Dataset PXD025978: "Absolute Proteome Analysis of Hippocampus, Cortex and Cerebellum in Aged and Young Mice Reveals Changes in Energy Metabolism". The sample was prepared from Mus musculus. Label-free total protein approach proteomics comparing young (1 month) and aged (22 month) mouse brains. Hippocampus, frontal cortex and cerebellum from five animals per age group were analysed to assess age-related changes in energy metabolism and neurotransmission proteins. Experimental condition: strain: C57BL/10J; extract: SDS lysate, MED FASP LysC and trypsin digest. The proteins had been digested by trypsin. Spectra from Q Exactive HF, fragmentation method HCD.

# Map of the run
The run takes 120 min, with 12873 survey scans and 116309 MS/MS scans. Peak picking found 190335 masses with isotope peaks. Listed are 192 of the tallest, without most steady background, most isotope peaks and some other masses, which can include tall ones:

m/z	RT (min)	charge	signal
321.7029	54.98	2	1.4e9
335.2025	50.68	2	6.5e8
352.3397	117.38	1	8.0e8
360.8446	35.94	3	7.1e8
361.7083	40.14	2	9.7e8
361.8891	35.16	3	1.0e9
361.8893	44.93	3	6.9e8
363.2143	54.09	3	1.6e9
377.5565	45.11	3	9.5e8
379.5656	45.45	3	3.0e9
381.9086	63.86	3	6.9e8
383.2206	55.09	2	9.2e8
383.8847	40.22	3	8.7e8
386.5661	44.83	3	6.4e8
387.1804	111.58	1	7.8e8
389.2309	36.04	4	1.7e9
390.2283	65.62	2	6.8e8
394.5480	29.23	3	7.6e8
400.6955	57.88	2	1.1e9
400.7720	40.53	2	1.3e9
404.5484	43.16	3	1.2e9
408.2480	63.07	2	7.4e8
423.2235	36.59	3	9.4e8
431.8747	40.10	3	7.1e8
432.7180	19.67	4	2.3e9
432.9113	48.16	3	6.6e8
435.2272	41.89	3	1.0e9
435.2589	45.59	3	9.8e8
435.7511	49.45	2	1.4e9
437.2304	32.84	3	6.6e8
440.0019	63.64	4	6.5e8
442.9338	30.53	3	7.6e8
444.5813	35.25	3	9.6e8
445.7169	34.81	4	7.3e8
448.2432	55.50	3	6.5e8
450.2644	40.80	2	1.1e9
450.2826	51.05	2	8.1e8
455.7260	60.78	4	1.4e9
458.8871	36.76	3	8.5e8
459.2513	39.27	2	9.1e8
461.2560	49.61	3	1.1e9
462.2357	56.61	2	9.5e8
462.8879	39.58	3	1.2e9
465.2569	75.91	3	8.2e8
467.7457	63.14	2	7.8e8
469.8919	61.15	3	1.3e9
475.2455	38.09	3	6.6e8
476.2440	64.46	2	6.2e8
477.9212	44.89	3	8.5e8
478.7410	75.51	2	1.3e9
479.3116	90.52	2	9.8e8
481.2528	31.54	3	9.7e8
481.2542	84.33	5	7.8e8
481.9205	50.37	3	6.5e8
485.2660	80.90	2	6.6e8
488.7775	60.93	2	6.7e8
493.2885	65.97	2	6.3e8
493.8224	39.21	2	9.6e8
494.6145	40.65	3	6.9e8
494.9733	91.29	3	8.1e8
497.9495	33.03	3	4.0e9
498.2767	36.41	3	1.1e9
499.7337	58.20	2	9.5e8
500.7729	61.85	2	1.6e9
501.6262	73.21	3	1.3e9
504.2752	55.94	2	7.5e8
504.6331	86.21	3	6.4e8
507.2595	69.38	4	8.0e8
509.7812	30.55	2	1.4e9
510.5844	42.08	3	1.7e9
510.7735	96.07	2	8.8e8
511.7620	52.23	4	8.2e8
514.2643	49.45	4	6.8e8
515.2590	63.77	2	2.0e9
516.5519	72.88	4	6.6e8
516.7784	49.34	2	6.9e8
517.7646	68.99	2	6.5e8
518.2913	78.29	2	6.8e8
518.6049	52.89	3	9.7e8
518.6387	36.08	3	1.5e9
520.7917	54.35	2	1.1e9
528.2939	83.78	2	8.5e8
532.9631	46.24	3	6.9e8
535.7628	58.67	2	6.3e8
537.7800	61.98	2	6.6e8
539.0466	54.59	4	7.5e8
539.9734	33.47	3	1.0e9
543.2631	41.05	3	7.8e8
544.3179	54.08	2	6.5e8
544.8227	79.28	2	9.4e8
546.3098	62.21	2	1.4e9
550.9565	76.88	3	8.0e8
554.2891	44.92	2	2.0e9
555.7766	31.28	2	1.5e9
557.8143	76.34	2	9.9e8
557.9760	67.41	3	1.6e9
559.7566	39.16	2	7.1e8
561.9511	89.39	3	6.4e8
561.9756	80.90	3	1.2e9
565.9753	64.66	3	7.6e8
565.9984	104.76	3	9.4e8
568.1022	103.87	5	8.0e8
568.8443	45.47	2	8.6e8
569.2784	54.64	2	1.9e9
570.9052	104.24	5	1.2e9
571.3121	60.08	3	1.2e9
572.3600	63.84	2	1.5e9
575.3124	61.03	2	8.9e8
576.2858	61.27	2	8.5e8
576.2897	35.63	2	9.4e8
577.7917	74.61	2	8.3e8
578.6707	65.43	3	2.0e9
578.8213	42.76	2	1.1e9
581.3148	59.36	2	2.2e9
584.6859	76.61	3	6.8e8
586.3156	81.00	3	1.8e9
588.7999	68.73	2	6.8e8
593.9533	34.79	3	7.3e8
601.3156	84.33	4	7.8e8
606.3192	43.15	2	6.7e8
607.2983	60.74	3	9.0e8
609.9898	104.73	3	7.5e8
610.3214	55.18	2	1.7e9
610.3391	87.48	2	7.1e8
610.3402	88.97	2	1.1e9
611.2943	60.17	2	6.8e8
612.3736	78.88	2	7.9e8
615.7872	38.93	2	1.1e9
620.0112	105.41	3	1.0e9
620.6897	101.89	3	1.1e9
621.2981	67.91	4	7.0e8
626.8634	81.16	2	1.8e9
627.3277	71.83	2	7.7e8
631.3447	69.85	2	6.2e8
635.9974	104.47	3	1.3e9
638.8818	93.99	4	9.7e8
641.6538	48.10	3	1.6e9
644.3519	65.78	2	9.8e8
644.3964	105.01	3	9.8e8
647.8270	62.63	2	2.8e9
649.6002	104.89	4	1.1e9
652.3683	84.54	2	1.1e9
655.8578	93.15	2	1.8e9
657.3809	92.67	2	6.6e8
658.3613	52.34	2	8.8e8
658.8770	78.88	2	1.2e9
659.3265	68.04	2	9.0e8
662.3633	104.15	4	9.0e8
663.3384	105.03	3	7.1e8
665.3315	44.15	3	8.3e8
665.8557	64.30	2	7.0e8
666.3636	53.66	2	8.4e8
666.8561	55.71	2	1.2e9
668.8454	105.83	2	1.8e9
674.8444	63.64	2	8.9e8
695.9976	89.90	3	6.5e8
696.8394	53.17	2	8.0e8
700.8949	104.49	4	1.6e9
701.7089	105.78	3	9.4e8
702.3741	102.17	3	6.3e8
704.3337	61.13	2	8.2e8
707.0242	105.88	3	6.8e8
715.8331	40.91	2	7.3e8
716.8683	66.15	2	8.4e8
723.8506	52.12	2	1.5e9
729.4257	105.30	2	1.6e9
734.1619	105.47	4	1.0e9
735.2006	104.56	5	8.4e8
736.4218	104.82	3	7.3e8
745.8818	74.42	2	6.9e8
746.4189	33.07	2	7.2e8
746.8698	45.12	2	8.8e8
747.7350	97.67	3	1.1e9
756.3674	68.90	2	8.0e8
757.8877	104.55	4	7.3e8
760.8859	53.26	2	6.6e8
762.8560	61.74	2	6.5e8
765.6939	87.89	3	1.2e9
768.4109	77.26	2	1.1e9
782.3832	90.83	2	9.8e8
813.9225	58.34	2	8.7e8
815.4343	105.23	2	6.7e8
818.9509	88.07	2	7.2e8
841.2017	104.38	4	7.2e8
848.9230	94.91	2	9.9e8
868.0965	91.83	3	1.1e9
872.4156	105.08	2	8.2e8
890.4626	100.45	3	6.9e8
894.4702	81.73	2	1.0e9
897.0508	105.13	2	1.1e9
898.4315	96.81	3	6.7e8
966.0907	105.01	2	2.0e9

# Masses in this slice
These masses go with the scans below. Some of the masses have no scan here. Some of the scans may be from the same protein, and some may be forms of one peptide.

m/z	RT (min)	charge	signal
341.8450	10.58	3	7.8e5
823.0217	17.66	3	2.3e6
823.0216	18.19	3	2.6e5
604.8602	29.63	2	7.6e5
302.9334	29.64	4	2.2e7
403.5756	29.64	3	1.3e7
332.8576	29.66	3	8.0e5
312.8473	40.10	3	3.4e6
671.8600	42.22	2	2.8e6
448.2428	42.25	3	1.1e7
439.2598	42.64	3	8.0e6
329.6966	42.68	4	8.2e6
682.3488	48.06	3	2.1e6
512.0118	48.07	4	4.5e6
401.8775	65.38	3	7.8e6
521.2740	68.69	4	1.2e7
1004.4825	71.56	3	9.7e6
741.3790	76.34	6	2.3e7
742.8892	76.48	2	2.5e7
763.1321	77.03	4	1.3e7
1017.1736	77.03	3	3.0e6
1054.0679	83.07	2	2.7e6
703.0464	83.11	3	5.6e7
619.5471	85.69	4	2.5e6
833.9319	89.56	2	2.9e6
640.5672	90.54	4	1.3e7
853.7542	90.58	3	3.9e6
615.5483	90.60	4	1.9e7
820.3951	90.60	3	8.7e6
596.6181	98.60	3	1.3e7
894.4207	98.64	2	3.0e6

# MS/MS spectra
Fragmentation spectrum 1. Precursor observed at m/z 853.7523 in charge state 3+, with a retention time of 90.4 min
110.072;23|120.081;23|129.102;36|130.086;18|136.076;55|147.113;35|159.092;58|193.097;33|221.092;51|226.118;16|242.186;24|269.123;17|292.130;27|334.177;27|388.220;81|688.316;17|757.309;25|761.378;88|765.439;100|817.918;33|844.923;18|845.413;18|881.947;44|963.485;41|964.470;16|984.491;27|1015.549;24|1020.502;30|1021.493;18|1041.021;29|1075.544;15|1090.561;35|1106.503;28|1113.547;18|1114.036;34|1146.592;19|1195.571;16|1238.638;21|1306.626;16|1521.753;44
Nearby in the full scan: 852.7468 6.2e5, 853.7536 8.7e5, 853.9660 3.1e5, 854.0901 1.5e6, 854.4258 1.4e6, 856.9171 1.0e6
What each peak is: [(110.072, "H immonium"), (129.102, "y1-H2O"), (130.086, "y1-NH3"), (136.076, "Y immonium"), (147.113, "y1"), (159.092, "W immonium"), (193.097, "a2"), (221.092, "b2"), (226.118, "internal PQ"), (292.130, "internal YGA"), (334.177, "b3"), (761.378, "y12++"), (765.439, "y6"), (817.918, "y13++"), (844.923, "y14-NH3++"), (881.947, "y15++"), (963.485, "y16++"), (1020.502, "y17++"), (1021.493, "b9-NH3"), (1113.547, "y18++"), (1195.571, "y9"), (1521.753, "y12")]
Best hit: GYIWNYGALPQTWEDPHLRDK
Est. probability: 99%

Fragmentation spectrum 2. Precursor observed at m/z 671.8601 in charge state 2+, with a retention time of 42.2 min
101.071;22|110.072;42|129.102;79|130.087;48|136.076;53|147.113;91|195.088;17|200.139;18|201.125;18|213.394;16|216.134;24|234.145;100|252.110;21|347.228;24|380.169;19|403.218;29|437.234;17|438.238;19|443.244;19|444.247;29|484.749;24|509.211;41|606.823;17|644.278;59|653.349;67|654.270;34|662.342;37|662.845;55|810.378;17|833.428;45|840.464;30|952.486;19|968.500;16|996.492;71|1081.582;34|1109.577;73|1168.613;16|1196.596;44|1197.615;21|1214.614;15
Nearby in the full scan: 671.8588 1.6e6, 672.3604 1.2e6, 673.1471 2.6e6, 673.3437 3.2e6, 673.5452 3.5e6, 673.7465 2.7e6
What each peak is: [(101.071, "a2"), (129.102, "y1-H2O"), (130.087, "y1-NH3"), (136.076, "Y immonium"), (147.113, "y1"), (201.125, "internal LS"), (216.134, "y2-H2O"), (234.145, "y2"), (347.228, "y3"), (833.428, "b8"), (968.500, "a9"), (996.492, "b9"), (1081.582, "a10"), (1109.577, "b10"), (1168.613, "a11"), (1196.596, "b11"), (1197.615, "y10-NH3")]
Best hit: AGSGLRQYYLSK
Est. probability: 90%

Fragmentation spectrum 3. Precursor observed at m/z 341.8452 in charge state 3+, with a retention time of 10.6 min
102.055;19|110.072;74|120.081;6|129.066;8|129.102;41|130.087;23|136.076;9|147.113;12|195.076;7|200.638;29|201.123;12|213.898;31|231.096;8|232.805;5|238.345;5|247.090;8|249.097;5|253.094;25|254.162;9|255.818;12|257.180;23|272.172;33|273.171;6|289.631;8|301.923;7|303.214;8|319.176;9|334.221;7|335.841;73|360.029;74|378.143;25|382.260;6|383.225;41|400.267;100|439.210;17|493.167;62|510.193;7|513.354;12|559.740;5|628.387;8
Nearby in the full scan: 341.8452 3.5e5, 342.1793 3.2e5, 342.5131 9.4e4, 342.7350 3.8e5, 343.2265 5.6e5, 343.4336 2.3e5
What each peak is: [(102.055, "a1"), (110.072, "H immonium"), (129.102, "y1-H2O"), (130.087, "y1-NH3"), (147.113, "y1"), (200.638, "y3++"), (231.096, "a2"), (247.090, "b4-H2O++"), (253.094, "internal HD"), (254.162, "internal PR"), (255.818, "y6+++"), (257.180, "y4++"), (303.214, "y2"), (335.841, "p-H2O+++"), (378.143, "b3-H2O"), (382.260, "y3-H2O"), (383.225, "y6++"), (400.267, "y3"), (439.210, "b7++"), (493.167, "b4-H2O"), (513.354, "y4"), (628.387, "y5")]
Best hit: EEHDIPRK
Est. probability: 99%

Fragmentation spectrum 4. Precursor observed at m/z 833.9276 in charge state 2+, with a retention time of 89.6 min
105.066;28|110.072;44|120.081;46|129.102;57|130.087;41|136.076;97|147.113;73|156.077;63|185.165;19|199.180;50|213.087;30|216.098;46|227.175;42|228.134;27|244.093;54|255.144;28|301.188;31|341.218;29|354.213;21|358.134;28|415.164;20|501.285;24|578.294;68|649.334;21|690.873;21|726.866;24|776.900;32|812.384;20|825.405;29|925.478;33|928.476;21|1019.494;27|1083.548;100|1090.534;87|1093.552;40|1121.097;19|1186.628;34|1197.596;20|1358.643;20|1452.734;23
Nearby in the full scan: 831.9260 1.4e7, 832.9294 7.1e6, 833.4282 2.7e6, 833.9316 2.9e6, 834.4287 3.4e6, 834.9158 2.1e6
What each peak is: [(110.072, "H immonium"), (120.081, "F immonium"), (156.077, "y1"), (199.180, "a2"), (227.175, "b2"), (255.144, "y2"), (341.218, "b3"), (354.213, "y3"), (358.134, "internal NEN"), (501.285, "y4"), (825.405, "p-NH3++"), (1083.548, "y9"), (1197.596, "y10")]
Best hit: ILNENPEENLFVVH
Est. probability: 99%

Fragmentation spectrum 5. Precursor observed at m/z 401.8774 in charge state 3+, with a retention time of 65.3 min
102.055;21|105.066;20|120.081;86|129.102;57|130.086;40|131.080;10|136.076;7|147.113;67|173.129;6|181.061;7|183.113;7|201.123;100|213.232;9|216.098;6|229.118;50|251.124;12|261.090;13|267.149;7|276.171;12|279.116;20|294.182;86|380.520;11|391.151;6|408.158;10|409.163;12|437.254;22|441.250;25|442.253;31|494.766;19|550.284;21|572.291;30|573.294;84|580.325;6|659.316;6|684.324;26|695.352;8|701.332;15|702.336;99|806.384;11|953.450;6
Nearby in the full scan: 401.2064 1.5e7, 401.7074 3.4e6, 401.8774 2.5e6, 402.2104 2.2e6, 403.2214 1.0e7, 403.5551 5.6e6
What each peak is: [(120.081, "F immonium"), (129.102, "y1-H2O"), (130.086, "y1-NH3"), (136.076, "Y immonium"), (147.113, "y1"), (216.098, "b2"), (276.171, "y2-H2O"), (294.182, "y2"), (437.254, "y6++"), (441.250, "y3"), (494.766, "y7++"), (550.284, "y8-NH3++"), (580.325, "internal YRLF")]
Best hit: SQDYRLFFK
Est. probability: 99%

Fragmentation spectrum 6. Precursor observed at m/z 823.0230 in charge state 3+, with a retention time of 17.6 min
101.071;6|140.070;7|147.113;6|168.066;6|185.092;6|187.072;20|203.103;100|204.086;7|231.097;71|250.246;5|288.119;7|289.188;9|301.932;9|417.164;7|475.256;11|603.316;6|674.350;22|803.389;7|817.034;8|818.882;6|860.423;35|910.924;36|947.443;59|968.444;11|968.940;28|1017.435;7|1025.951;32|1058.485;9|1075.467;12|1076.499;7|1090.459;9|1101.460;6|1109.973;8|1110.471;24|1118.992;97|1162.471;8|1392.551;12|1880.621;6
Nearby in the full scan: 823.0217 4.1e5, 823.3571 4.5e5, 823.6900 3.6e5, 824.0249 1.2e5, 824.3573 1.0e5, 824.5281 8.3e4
What each peak is: [(101.071, "Q immonium"), (147.113, "y1"), (187.072, "internal EG"), (203.103, "a2"), (231.097, "b2"), (288.119, "b3"), (289.188, "y3"), (417.164, "b4"), (475.256, "y5"), (603.316, "y6"), (674.350, "y7"), (803.389, "y8"), (860.423, "y9"), (910.924, "y18++"), (947.443, "y10"), (968.444, "y19++"), (1017.435, "y20-NH3++"), (1025.951, "y20++"), (1058.485, "y11-NH3"), (1090.459, "y21++"), (1109.973, "y22-H2O++"), (1110.471, "y22-NH3++"), (1118.992, "y22++"), (1162.471, "b11"), (1392.551, "b13")]
Best hit: TEGEDDGQRSSTEQSGEAQGEAAK
Est. probability: 99%

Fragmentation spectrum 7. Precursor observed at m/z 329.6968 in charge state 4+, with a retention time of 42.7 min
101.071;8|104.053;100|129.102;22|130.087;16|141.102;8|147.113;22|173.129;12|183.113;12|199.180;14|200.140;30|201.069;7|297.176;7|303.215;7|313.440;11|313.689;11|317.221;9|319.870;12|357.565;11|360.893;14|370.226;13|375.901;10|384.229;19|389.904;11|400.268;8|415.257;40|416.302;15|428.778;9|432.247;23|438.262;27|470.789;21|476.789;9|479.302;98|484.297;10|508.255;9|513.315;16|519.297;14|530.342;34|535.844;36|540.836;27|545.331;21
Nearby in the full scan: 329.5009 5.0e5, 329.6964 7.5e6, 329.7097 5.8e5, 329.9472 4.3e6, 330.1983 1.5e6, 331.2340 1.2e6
What each peak is: [(104.053, "M immonium"), (129.102, "y1-H2O"), (130.087, "y1-NH3"), (147.113, "y1"), (200.140, "y3-NH3++"), (303.215, "y2"), (319.870, "y8+++"), (357.565, "y9+++"), (416.302, "y3"), (428.778, "y7++"), (470.789, "y8-NH3++"), (479.302, "y8++"), (513.315, "y4-NH3"), (530.342, "y4"), (535.844, "y9++")]
Best hit: MNLTRGINLRK
Est. probability: 99%

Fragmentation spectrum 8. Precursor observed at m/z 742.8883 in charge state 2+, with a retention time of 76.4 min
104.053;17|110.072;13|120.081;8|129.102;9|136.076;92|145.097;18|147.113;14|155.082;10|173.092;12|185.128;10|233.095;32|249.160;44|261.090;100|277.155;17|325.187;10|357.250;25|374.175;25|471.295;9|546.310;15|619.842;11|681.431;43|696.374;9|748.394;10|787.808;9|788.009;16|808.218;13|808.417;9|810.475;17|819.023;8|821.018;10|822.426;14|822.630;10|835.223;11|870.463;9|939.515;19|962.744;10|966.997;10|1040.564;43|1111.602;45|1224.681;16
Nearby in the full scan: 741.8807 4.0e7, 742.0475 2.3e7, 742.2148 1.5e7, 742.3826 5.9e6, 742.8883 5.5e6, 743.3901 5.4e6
What each peak is: [(104.053, "M immonium"), (129.102, "y1-H2O"), (145.097, "internal AT-CO"), (147.113, "y1"), (155.082, "internal AT-H2O"), (173.092, "internal AT"), (185.128, "internal IA"), (233.095, "a2"), (261.090, "b2"), (325.187, "internal PLN"), (357.250, "y3"), (374.175, "b3"), (471.295, "y4"), (681.431, "y6"), (810.475, "y7"), (939.515, "y8"), (1040.564, "y9"), (1111.602, "y10"), (1224.681, "y11")]
Best hit: MEIATEEPLNPIK
Est. probability: 99%

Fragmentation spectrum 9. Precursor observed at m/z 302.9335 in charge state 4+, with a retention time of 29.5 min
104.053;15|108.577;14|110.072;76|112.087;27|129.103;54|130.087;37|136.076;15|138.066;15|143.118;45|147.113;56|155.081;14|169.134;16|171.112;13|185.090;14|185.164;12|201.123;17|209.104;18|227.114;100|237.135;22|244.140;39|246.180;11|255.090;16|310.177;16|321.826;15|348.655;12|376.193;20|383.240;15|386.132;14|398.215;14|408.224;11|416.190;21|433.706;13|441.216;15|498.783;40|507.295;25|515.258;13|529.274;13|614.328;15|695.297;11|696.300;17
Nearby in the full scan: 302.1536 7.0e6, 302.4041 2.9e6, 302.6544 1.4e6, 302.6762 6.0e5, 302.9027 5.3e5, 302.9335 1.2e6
What each peak is: [(110.072, "H immonium"), (112.087, "R-NH3 immonium"), (129.103, "y1-H2O"), (130.087, "y1-NH3"), (147.113, "y1"), (185.164, "a2"), (246.180, "y2"), (383.240, "y3"), (416.190, "internal SRGD"), (498.783, "y9++")]
Best hit: VLSRGDVVHVK
Est. probability: 90%

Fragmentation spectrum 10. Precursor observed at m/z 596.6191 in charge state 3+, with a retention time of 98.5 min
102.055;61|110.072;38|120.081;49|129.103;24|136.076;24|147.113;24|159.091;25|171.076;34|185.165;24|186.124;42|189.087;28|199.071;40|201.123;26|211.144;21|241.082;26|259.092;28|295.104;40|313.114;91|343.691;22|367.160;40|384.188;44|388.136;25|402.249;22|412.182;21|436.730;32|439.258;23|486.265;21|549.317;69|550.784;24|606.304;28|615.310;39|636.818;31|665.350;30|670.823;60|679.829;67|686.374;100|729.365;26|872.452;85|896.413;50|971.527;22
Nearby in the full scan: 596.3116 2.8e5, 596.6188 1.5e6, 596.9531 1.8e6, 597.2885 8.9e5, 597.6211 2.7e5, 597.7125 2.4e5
What each peak is: [(102.055, "a1"), (110.072, "H immonium"), (120.081, "F immonium"), (159.091, "W immonium"), (189.087, "a2"), (199.071, "b2-H2O"), (241.082, "internal EE-H2O"), (259.092, "internal EE"), (313.114, "b3-H2O"), (343.691, "y5++"), (388.136, "internal EEE"), (402.249, "y3"), (412.182, "b4-H2O"), (436.730, "y6++"), (486.265, "y7++"), (549.317, "y4"), (550.784, "y8++"), (606.304, "y9-H2O++"), (615.310, "y9++"), (670.823, "y10-H2O++"), (679.829, "y10++"), (686.374, "y5"), (729.365, "y11++"), (872.452, "y6"), (971.527, "y7")]
Best hit: ESNVEEEVWHFLRN
Est. probability: 99%

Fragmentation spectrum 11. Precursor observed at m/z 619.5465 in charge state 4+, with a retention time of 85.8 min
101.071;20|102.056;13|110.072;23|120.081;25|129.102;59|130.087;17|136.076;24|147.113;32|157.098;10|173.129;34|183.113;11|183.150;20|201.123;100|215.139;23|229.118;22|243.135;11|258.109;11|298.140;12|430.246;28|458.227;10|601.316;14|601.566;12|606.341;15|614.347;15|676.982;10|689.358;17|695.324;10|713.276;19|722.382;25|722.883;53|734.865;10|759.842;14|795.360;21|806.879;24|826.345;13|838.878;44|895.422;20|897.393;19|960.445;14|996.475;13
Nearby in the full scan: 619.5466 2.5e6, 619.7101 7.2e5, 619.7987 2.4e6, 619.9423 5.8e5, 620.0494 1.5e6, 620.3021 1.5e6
What each peak is: [(101.071, "Q immonium"), (102.056, "E immonium"), (110.072, "H immonium"), (120.081, "F immonium"), (129.102, "y1-H2O"), (130.087, "y1-NH3"), (147.113, "y1"), (201.123, "a2"), (215.139, "internal EI-CO"), (229.118, "b2"), (243.135, "internal EI"), (258.109, "internal QE"), (298.140, "b3-H2O"), (430.246, "y3"), (458.227, "internal SLQE"), (695.324, "y11++"), (759.842, "y12++"), (795.360, "y13++"), (806.879, "y14-CH4SO++"), (838.878, "y14++"), (895.422, "y15++")]
Best hit: DLSLQEISAEDM[+15.9949]AFREGHPWK
Est. probability: 90%

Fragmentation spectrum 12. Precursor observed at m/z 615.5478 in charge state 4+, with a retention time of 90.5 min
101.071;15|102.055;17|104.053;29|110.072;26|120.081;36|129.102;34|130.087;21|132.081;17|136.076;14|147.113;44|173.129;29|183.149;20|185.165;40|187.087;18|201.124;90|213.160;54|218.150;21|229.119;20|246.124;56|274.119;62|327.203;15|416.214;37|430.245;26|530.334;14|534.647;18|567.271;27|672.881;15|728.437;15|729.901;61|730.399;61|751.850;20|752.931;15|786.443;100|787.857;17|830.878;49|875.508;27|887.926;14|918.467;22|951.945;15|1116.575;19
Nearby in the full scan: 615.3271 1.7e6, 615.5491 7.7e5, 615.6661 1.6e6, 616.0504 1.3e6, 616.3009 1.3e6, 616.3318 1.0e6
Compared with scan 11, this peptide measures about 15.99 Da lighter. The peaks in common include that scan's b2, y1 and y3. Shifted by that mass, divided by the ion's charge: scan 11's y12++ to 751.850, y14++ to 830.878.
What each peak is: [(101.071, "Q immonium"), (102.055, "E immonium"), (104.053, "M immonium"), (110.072, "H immonium"), (120.081, "F immonium"), (129.102, "y1-H2O"), (130.087, "y1-NH3"), (147.113, "y1"), (201.124, "a2"), (229.119, "b2"), (430.245, "y3"), (751.850, "y12++"), (830.878, "y14++"), (951.945, "y16++")]
Best hit: DLSLQEISAEDMAFREGHPWK
Est. probability: 90%

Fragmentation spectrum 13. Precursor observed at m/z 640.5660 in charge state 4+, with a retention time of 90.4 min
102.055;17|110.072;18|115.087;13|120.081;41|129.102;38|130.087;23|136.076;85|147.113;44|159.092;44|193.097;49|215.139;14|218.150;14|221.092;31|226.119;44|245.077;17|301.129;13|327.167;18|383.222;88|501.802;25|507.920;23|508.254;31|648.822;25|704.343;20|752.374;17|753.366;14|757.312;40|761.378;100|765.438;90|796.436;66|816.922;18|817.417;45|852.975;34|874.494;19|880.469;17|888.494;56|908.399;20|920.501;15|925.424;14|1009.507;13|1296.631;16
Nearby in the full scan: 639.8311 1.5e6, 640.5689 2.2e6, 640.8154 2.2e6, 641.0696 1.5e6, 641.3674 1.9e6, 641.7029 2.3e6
Same neutral mass as scan 1, in a different charge state and at about the same time. Recurring here: scan 1's b2, y1, y6 and y12++.
What each peak is: [(102.055, "E immonium"), (110.072, "H immonium"), (129.102, "y1-H2O"), (130.087, "y1-NH3"), (136.076, "Y immonium"), (147.113, "y1"), (159.092, "W immonium"), (193.097, "a2"), (221.092, "b2"), (226.119, "internal PQ"), (245.077, "internal ED"), (301.129, "internal WN"), (327.167, "internal PQT"), (383.222, "y6++"), (507.920, "y12+++"), (508.254, "y12+++ isotope"), (648.822, "y10++"), (704.343, "y11-NH3++"), (752.374, "y12-H2O++"), (757.312, "internal PQTWED"), (761.378, "y12++"), (765.438, "y6"), (880.469, "y7"), (908.399, "b8-NH3"), (925.424, "b8"), (1009.507, "y8"), (1296.631, "y10")]
Best hit: GYIWNYGALPQTWEDPHLRDK
Est. probability: 90%

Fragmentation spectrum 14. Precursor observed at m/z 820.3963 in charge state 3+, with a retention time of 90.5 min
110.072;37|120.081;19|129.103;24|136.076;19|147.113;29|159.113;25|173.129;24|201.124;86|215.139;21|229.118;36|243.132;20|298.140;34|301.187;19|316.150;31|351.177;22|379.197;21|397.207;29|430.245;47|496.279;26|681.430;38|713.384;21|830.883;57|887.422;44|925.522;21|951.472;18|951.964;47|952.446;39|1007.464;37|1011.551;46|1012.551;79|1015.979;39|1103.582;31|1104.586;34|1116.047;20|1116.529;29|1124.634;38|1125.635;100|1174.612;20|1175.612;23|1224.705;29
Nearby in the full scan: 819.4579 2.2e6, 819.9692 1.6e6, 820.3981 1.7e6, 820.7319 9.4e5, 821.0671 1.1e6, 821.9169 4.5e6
Same neutral mass as scan 12, in a different charge state and at about the same time. Shared peaks include scan 12's b2, y1, y3 and y14++.
What each peak is: [(110.072, "H immonium"), (120.081, "F immonium"), (129.103, "y1-H2O"), (147.113, "y1"), (201.124, "a2"), (229.118, "b2"), (298.140, "b3-H2O"), (316.150, "b3"), (430.245, "y3"), (830.883, "y14++"), (887.422, "y15++"), (1007.464, "y17-NH3++"), (1015.979, "y17++")]
Best hit: DLSLQEISAEDMAFREGHPWK
Est. probability: 90%
Probable second peptide in the scan: ELATVLSDQPGLLGPK, 2+, precursor 819.47. Ions: b2 243.132, y3 301.187, y7 681.430, y10 1011.551, y11 1124.634

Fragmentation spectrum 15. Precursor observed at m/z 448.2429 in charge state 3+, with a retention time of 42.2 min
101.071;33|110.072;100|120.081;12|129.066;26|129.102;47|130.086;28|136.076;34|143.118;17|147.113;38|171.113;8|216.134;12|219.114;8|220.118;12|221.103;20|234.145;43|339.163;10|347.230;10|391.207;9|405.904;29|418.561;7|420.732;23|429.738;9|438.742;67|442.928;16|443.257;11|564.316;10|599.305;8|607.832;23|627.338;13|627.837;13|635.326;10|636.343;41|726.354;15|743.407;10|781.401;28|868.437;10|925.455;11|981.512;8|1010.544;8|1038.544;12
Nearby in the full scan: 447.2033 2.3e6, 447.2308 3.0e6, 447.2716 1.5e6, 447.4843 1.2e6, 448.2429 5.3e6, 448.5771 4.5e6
Same neutral mass as scan 2, at another charge and at about the same time. The peaks in common include that scan's y1, y2 and y3.
What each peak is: [(101.071, "a2"), (129.066, "b2"), (129.102, "y1-H2O"), (130.086, "y1-NH3"), (136.076, "Y immonium"), (147.113, "y1"), (216.134, "y2-H2O"), (234.145, "y2"), (347.230, "y3"), (564.316, "y9++"), (607.832, "y10++"), (627.338, "y11-H2O++"), (627.837, "y11-H2O++ isotope"), (636.343, "y11++")]
Best hit: AGSGLRQYYLSK
Est. probability: 99%

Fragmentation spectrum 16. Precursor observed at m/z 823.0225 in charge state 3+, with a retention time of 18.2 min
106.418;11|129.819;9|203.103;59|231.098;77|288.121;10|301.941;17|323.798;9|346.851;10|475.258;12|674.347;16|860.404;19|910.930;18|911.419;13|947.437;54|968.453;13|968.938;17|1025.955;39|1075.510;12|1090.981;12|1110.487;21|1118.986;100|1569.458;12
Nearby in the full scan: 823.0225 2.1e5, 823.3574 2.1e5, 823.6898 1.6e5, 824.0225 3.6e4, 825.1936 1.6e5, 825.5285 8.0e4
The same precursor as scan 6. Shared peaks include that scan's y5, y7, y9, y10, y18++, y19++, y20++ and y22++.
What each peak is: [(203.103, "a2"), (231.098, "b2"), (288.121, "b3"), (475.258, "y5"), (674.347, "y7"), (860.404, "y9"), (910.930, "y18++"), (947.437, "y10"), (968.453, "y19++"), (1025.955, "y20++"), (1075.510, "y11"), (1110.487, "y22-NH3++"), (1118.986, "y22++")]
Best hit: TEGEDDGQRSSTEQSGEAQGEAAK
Est. probability: 90%

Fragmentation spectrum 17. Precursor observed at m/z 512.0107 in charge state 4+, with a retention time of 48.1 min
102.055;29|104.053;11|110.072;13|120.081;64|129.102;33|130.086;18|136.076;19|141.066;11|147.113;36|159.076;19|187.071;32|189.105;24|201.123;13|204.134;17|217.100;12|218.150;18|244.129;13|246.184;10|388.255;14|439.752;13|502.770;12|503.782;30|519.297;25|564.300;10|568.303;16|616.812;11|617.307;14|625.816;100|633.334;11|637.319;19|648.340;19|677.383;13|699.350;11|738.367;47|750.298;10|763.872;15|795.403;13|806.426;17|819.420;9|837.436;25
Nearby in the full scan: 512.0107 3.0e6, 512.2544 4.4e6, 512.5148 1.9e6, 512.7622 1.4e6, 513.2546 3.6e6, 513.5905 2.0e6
What each peak is: [(102.055, "a1"), (104.053, "M immonium"), (110.072, "H immonium"), (120.081, "F immonium"), (129.102, "y1-H2O"), (130.086, "y1-NH3"), (147.113, "y1"), (201.123, "y2-NH3"), (218.150, "y2"), (388.255, "y4"), (439.752, "b7++"), (503.782, "b8++"), (519.297, "y5"), (568.303, "b9++"), (616.812, "b10-H2O++"), (617.307, "b10-NH3++"), (625.816, "b10++"), (648.340, "y6"), (699.350, "b11++"), (763.872, "b12++"), (795.403, "y7")]
Best hit: ERRVHVTQEDFEMAVAK
Est. probability: 99%

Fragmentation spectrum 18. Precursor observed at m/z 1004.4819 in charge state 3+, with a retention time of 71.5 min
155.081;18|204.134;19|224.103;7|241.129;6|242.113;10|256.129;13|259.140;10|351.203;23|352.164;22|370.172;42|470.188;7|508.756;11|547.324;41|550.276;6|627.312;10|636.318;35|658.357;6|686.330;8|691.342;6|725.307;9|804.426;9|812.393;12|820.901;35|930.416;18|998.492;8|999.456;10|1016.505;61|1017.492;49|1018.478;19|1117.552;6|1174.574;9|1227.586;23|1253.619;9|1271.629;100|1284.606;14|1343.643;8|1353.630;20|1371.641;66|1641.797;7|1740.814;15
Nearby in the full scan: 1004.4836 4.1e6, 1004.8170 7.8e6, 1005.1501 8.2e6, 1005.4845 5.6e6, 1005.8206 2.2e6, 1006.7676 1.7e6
What each peak is: [(155.081, "internal PG"), (204.134, "y2"), (224.103, "internal GSP-H2O"), (242.113, "internal GSP"), (256.129, "internal PGT"), (351.203, "y3"), (370.172, "internal PGSQ"), (470.188, "internal PDEQ"), (508.756, "y9++"), (547.324, "y5"), (550.276, "y10-H2O++"), (627.312, "y12-H2O++"), (636.318, "y12++"), (658.357, "y6-NH3"), (686.330, "b13++"), (691.342, "y13-H2O++"), (804.426, "y7"), (812.393, "y16-NH3++"), (820.901, "y16++"), (930.416, "b8"), (1016.505, "y9"), (1117.552, "y10"), (1174.574, "y11"), (1227.586, "b11"), (1253.619, "y12-H2O"), (1271.629, "y12"), (1284.606, "b12"), (1343.643, "a13"), (1353.630, "b13-H2O"), (1371.641, "b13"), (1740.814, "b17")]
Best hit: EESLAREDSPLGSPGSQPGTPDEQPVFGK
Est. probability: 90%

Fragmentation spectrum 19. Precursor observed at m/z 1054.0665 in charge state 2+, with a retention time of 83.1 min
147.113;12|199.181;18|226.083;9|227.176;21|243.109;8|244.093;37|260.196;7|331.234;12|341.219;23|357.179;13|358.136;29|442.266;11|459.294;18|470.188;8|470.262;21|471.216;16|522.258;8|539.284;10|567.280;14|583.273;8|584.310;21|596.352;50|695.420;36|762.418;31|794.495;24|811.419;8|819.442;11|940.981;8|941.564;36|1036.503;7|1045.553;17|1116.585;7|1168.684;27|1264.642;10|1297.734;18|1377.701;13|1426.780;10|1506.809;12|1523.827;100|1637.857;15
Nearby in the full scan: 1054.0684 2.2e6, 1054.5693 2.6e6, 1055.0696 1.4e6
Compared with scan 4, this peptide measures about 440.28 Da heavier. Recurring here: that scan's b2 and b3. Moved by the same mass: scan 4's y1 to 596.352 (y5 here), y2 to 695.420 (y6 here), y3 to 794.495 (y7 here), y4 to 941.564 (y8 here), y9 to 1523.827 (y13 here).
What each peak is: [(147.113, "y1"), (199.181, "a2"), (226.083, "internal NE-H2O"), (227.176, "b2"), (244.093, "internal NE"), (260.196, "y2"), (331.234, "y3"), (341.219, "b3"), (357.179, "internal LNE"), (358.136, "internal NEN"), (442.266, "y4-NH3"), (459.294, "y4"), (470.188, "internal ENPE"), (470.262, "b4"), (567.280, "b5-NH3"), (583.273, "internal PEENL"), (584.310, "b5"), (596.352, "y5"), (695.420, "y6"), (762.418, "y13++"), (794.495, "y7"), (819.442, "y14++"), (940.981, "y16++"), (941.564, "y8"), (1045.553, "p-NH3++"), (1168.684, "y10"), (1297.734, "y11"), (1426.780, "y12"), (1506.809, "y13-NH3"), (1523.827, "y13"), (1637.857, "y14")]
Best hit: ILNENPEENLFVVHQAIK
Est. probability: 99%

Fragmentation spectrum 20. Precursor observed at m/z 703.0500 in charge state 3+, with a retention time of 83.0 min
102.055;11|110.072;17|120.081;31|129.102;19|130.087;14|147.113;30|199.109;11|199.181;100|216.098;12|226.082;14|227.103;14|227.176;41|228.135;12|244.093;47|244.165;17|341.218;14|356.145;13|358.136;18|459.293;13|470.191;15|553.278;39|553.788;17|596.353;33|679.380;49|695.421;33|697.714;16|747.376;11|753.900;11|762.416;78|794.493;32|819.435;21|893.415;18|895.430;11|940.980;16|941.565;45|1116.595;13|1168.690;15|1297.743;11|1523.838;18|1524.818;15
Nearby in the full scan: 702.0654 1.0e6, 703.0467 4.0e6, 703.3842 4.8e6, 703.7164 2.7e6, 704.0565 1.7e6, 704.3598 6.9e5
Same neutral mass as scan 19, in a different charge state and at about the same time. Shared peaks include scan 19's y6, y7, y8, y10, y13, y13++, y14++ and y16++.
What each peak is: [(102.055, "E immonium"), (110.072, "H immonium"), (120.081, "F immonium"), (129.102, "y1-H2O"), (130.087, "y1-NH3"), (147.113, "y1"), (199.109, "internal PE-CO"), (199.181, "a2"), (216.098, "internal NE-CO"), (226.082, "internal NE-H2O"), (227.103, "internal PE"), (227.176, "b2"), (228.135, "internal LN"), (244.093, "internal NE"), (341.218, "b3"), (356.145, "internal PEE"), (358.136, "internal NEN"), (459.293, "y4"), (470.191, "internal ENPE"), (596.353, "y5"), (695.421, "y6"), (753.900, "y13-NH3++"), (762.416, "y13++"), (794.493, "y7"), (819.435, "y14++"), (940.980, "y16++"), (941.565, "y8"), (1168.690, "y10"), (1523.838, "y13")]
Best hit: ILNENPEENLFVVHQAIK
Est. probability: 90%

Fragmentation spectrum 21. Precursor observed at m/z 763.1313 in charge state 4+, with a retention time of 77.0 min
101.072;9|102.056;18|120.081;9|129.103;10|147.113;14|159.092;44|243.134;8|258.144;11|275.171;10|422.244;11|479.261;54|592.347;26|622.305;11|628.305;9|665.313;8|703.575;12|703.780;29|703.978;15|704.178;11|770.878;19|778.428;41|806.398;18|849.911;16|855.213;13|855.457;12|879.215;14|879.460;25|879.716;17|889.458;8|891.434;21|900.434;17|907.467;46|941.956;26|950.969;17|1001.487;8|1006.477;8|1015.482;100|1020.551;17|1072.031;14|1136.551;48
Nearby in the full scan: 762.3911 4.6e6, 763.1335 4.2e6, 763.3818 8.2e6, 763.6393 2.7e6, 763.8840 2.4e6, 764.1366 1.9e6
What each peak is: [(101.072, "Q immonium"), (102.056, "a1"), (120.081, "F immonium"), (129.103, "y1-H2O"), (147.113, "y1"), (159.092, "W immonium"), (243.134, "internal LE"), (258.144, "y2-NH3"), (275.171, "y2"), (422.244, "y3"), (479.261, "y4"), (592.347, "y5"), (770.878, "b13++"), (778.428, "y6"), (806.398, "b14++"), (849.911, "b15++"), (889.458, "y7-H2O"), (891.434, "b16-H2O++"), (900.434, "b16++"), (907.467, "y7"), (941.956, "b17-H2O++"), (950.969, "b17++"), (1006.477, "b18-H2O++"), (1015.482, "b18++"), (1020.551, "y8"), (1072.031, "b19++"), (1136.551, "b20++")]
Best hit: ERTAQQQLEQRGDASTTEIEWLGFQK
Est. probability: 99%

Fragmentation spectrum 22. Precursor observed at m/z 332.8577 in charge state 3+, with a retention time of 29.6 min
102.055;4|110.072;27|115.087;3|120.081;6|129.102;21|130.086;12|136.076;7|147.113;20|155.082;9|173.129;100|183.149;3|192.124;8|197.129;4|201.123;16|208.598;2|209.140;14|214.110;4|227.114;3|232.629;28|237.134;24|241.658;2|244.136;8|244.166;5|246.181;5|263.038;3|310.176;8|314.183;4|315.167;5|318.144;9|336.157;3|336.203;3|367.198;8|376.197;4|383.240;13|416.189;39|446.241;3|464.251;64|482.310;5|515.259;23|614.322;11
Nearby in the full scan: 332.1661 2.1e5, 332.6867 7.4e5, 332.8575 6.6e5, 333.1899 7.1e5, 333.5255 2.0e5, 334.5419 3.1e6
Against scan 9, this peptide measures about 212.15 Da lighter. The two peak together, so the shorter may have broken off the longer in the ion source. Shared peaks include scan 9's y1, y2 and y3.
What each peak is: [(110.072, "H immonium"), (129.102, "y1-H2O"), (130.086, "y1-NH3"), (147.113, "y1"), (192.124, "y3++"), (208.598, "b4++"), (227.114, "b2-NH3"), (241.658, "y4++"), (246.181, "y2"), (336.203, "internal VVH"), (376.197, "b7++"), (383.240, "y3"), (416.189, "b4"), (482.310, "y4"), (515.259, "b5"), (614.322, "b6")]
Best hit: SRGDVVHVK
Est. probability: 99%

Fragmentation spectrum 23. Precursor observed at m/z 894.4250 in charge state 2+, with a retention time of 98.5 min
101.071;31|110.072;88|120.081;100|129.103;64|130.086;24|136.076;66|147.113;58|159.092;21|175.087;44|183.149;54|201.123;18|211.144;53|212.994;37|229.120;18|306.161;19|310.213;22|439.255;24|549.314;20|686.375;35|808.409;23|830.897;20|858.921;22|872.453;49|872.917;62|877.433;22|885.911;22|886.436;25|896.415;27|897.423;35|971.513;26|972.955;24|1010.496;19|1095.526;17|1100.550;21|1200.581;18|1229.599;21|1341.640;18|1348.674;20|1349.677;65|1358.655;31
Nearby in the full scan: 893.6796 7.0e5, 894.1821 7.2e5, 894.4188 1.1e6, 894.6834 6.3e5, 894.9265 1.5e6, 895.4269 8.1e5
The same neutral mass as scan 10, at another charge and at about the same time. Recurring here: scan 10's y4, y5, y6 and y7.
What each peak is: [(110.072, "H immonium"), (120.081, "F immonium"), (159.092, "W immonium"), (549.314, "y4"), (686.375, "y5"), (872.453, "y6"), (885.911, "p-NH3++"), (971.513, "y7"), (1100.550, "y8"), (1229.599, "y9"), (1341.640, "y10-NH3"), (1358.655, "y10")]
Best hit: ESNVEEEVWHFLRN
Est. probability: 99%

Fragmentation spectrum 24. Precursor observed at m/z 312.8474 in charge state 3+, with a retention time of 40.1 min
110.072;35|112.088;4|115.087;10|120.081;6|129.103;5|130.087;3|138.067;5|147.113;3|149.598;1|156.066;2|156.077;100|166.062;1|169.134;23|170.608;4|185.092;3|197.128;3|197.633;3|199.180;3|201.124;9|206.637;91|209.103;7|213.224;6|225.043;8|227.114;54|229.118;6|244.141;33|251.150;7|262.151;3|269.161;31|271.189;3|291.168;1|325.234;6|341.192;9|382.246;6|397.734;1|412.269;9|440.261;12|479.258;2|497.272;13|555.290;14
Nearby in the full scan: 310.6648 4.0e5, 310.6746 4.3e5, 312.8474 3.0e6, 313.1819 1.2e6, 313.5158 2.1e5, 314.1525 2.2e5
What each peak is: [(110.072, "H immonium"), (112.088, "R-NH3 immonium"), (138.067, "y1-H2O"), (156.077, "y1"), (169.134, "internal PV-CO"), (197.128, "internal PV"), (201.124, "internal DI-CO"), (227.114, "b2-NH3"), (229.118, "internal DI"), (244.141, "b2"), (251.150, "y2-H2O"), (269.161, "y2"), (341.192, "b3"), (382.246, "y3"), (412.269, "a4"), (440.261, "b4"), (479.258, "y4-H2O"), (497.272, "y4"), (555.290, "b5")]
Best hit: SRPVDILH
Est. probability: 99%

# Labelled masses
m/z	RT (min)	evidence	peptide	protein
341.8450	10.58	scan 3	EEHDIPRK	Ppa2
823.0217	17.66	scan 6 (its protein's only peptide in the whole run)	TEGEDDGQRSSTEQSGEAQGEAAK	Pkia (rests on one peptide)
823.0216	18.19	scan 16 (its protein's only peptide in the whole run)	TEGEDDGQRSSTEQSGEAQGEAAK	Pkia (rests on one peptide)
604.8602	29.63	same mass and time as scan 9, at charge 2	VLSRGDVVHVK	Ppa2
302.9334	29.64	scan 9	VLSRGDVVHVK	Ppa2
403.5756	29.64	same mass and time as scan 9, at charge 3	VLSRGDVVHVK	Ppa2
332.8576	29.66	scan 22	SRGDVVHVK	Ppa2
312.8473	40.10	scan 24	SRPVDILH	Ermn
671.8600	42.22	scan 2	AGSGLRQYYLSK	Psmc5
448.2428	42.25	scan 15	AGSGLRQYYLSK	Psmc5
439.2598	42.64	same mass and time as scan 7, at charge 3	MNLTRGINLRK	Psmc5
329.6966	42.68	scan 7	MNLTRGINLRK	Psmc5
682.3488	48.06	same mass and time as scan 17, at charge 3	ERRVHVTQEDFEMAVAK	Psmc5
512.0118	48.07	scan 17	ERRVHVTQEDFEMAVAK	Psmc5
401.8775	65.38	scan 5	SQDYRLFFK	Ppa2
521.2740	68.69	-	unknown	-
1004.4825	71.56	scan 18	EESLAREDSPLGSPGSQPGTPDEQPVFGK	Ermn
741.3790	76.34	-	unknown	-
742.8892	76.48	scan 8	MEIATEEPLNPIK	Ppa2
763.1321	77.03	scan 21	ERTAQQQLEQRGDASTTEIEWLGFQK	Ermn
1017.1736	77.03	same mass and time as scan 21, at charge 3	ERTAQQQLEQRGDASTTEIEWLGFQK	Ermn
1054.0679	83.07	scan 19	ILNENPEENLFVVHQAIK	Ermn
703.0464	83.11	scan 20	ILNENPEENLFVVHQAIK	Ermn
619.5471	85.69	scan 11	DLSLQEISAEDM[+15.9949]AFREGHPWK	Ermn
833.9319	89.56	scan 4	ILNENPEENLFVVH	Ermn
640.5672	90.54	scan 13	GYIWNYGALPQTWEDPHLRDK	Ppa2
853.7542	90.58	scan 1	GYIWNYGALPQTWEDPHLRDK	Ppa2
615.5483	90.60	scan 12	DLSLQEISAEDMAFREGHPWK	Ermn
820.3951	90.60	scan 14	DLSLQEISAEDMAFREGHPWK	Ermn
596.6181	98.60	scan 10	ESNVEEEVWHFLRN	Ppa2
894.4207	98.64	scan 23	ESNVEEEVWHFLRN	Ppa2

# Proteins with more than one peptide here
- Scans 1, 3, 5, 8, 9, 10, 13, 22 and 23: 7 peptides of Inorganic pyrophosphatase 2, mitochondrial (Ppa2, Q91VM9). These scans cover residues 40-48, 69-76, 101-113, 132-152, 172-182 and 317-330 of its 330 residues.
- Scans 2, 7, 15 and 17: 3 peptides of 26S proteasome regulatory subunit 8 (Psmc5, P62196). These scans cover residues 16-27, 336-346 and 373-389 of its 406 residues.
- Scans 4, 11, 12, 14, 18, 19, 20, 21 and 24: 6 peptides of Ermin (Ermn, Q5EBJ4). These scans cover residues 78-116, 132-165 and 215-243 of its 281 residues.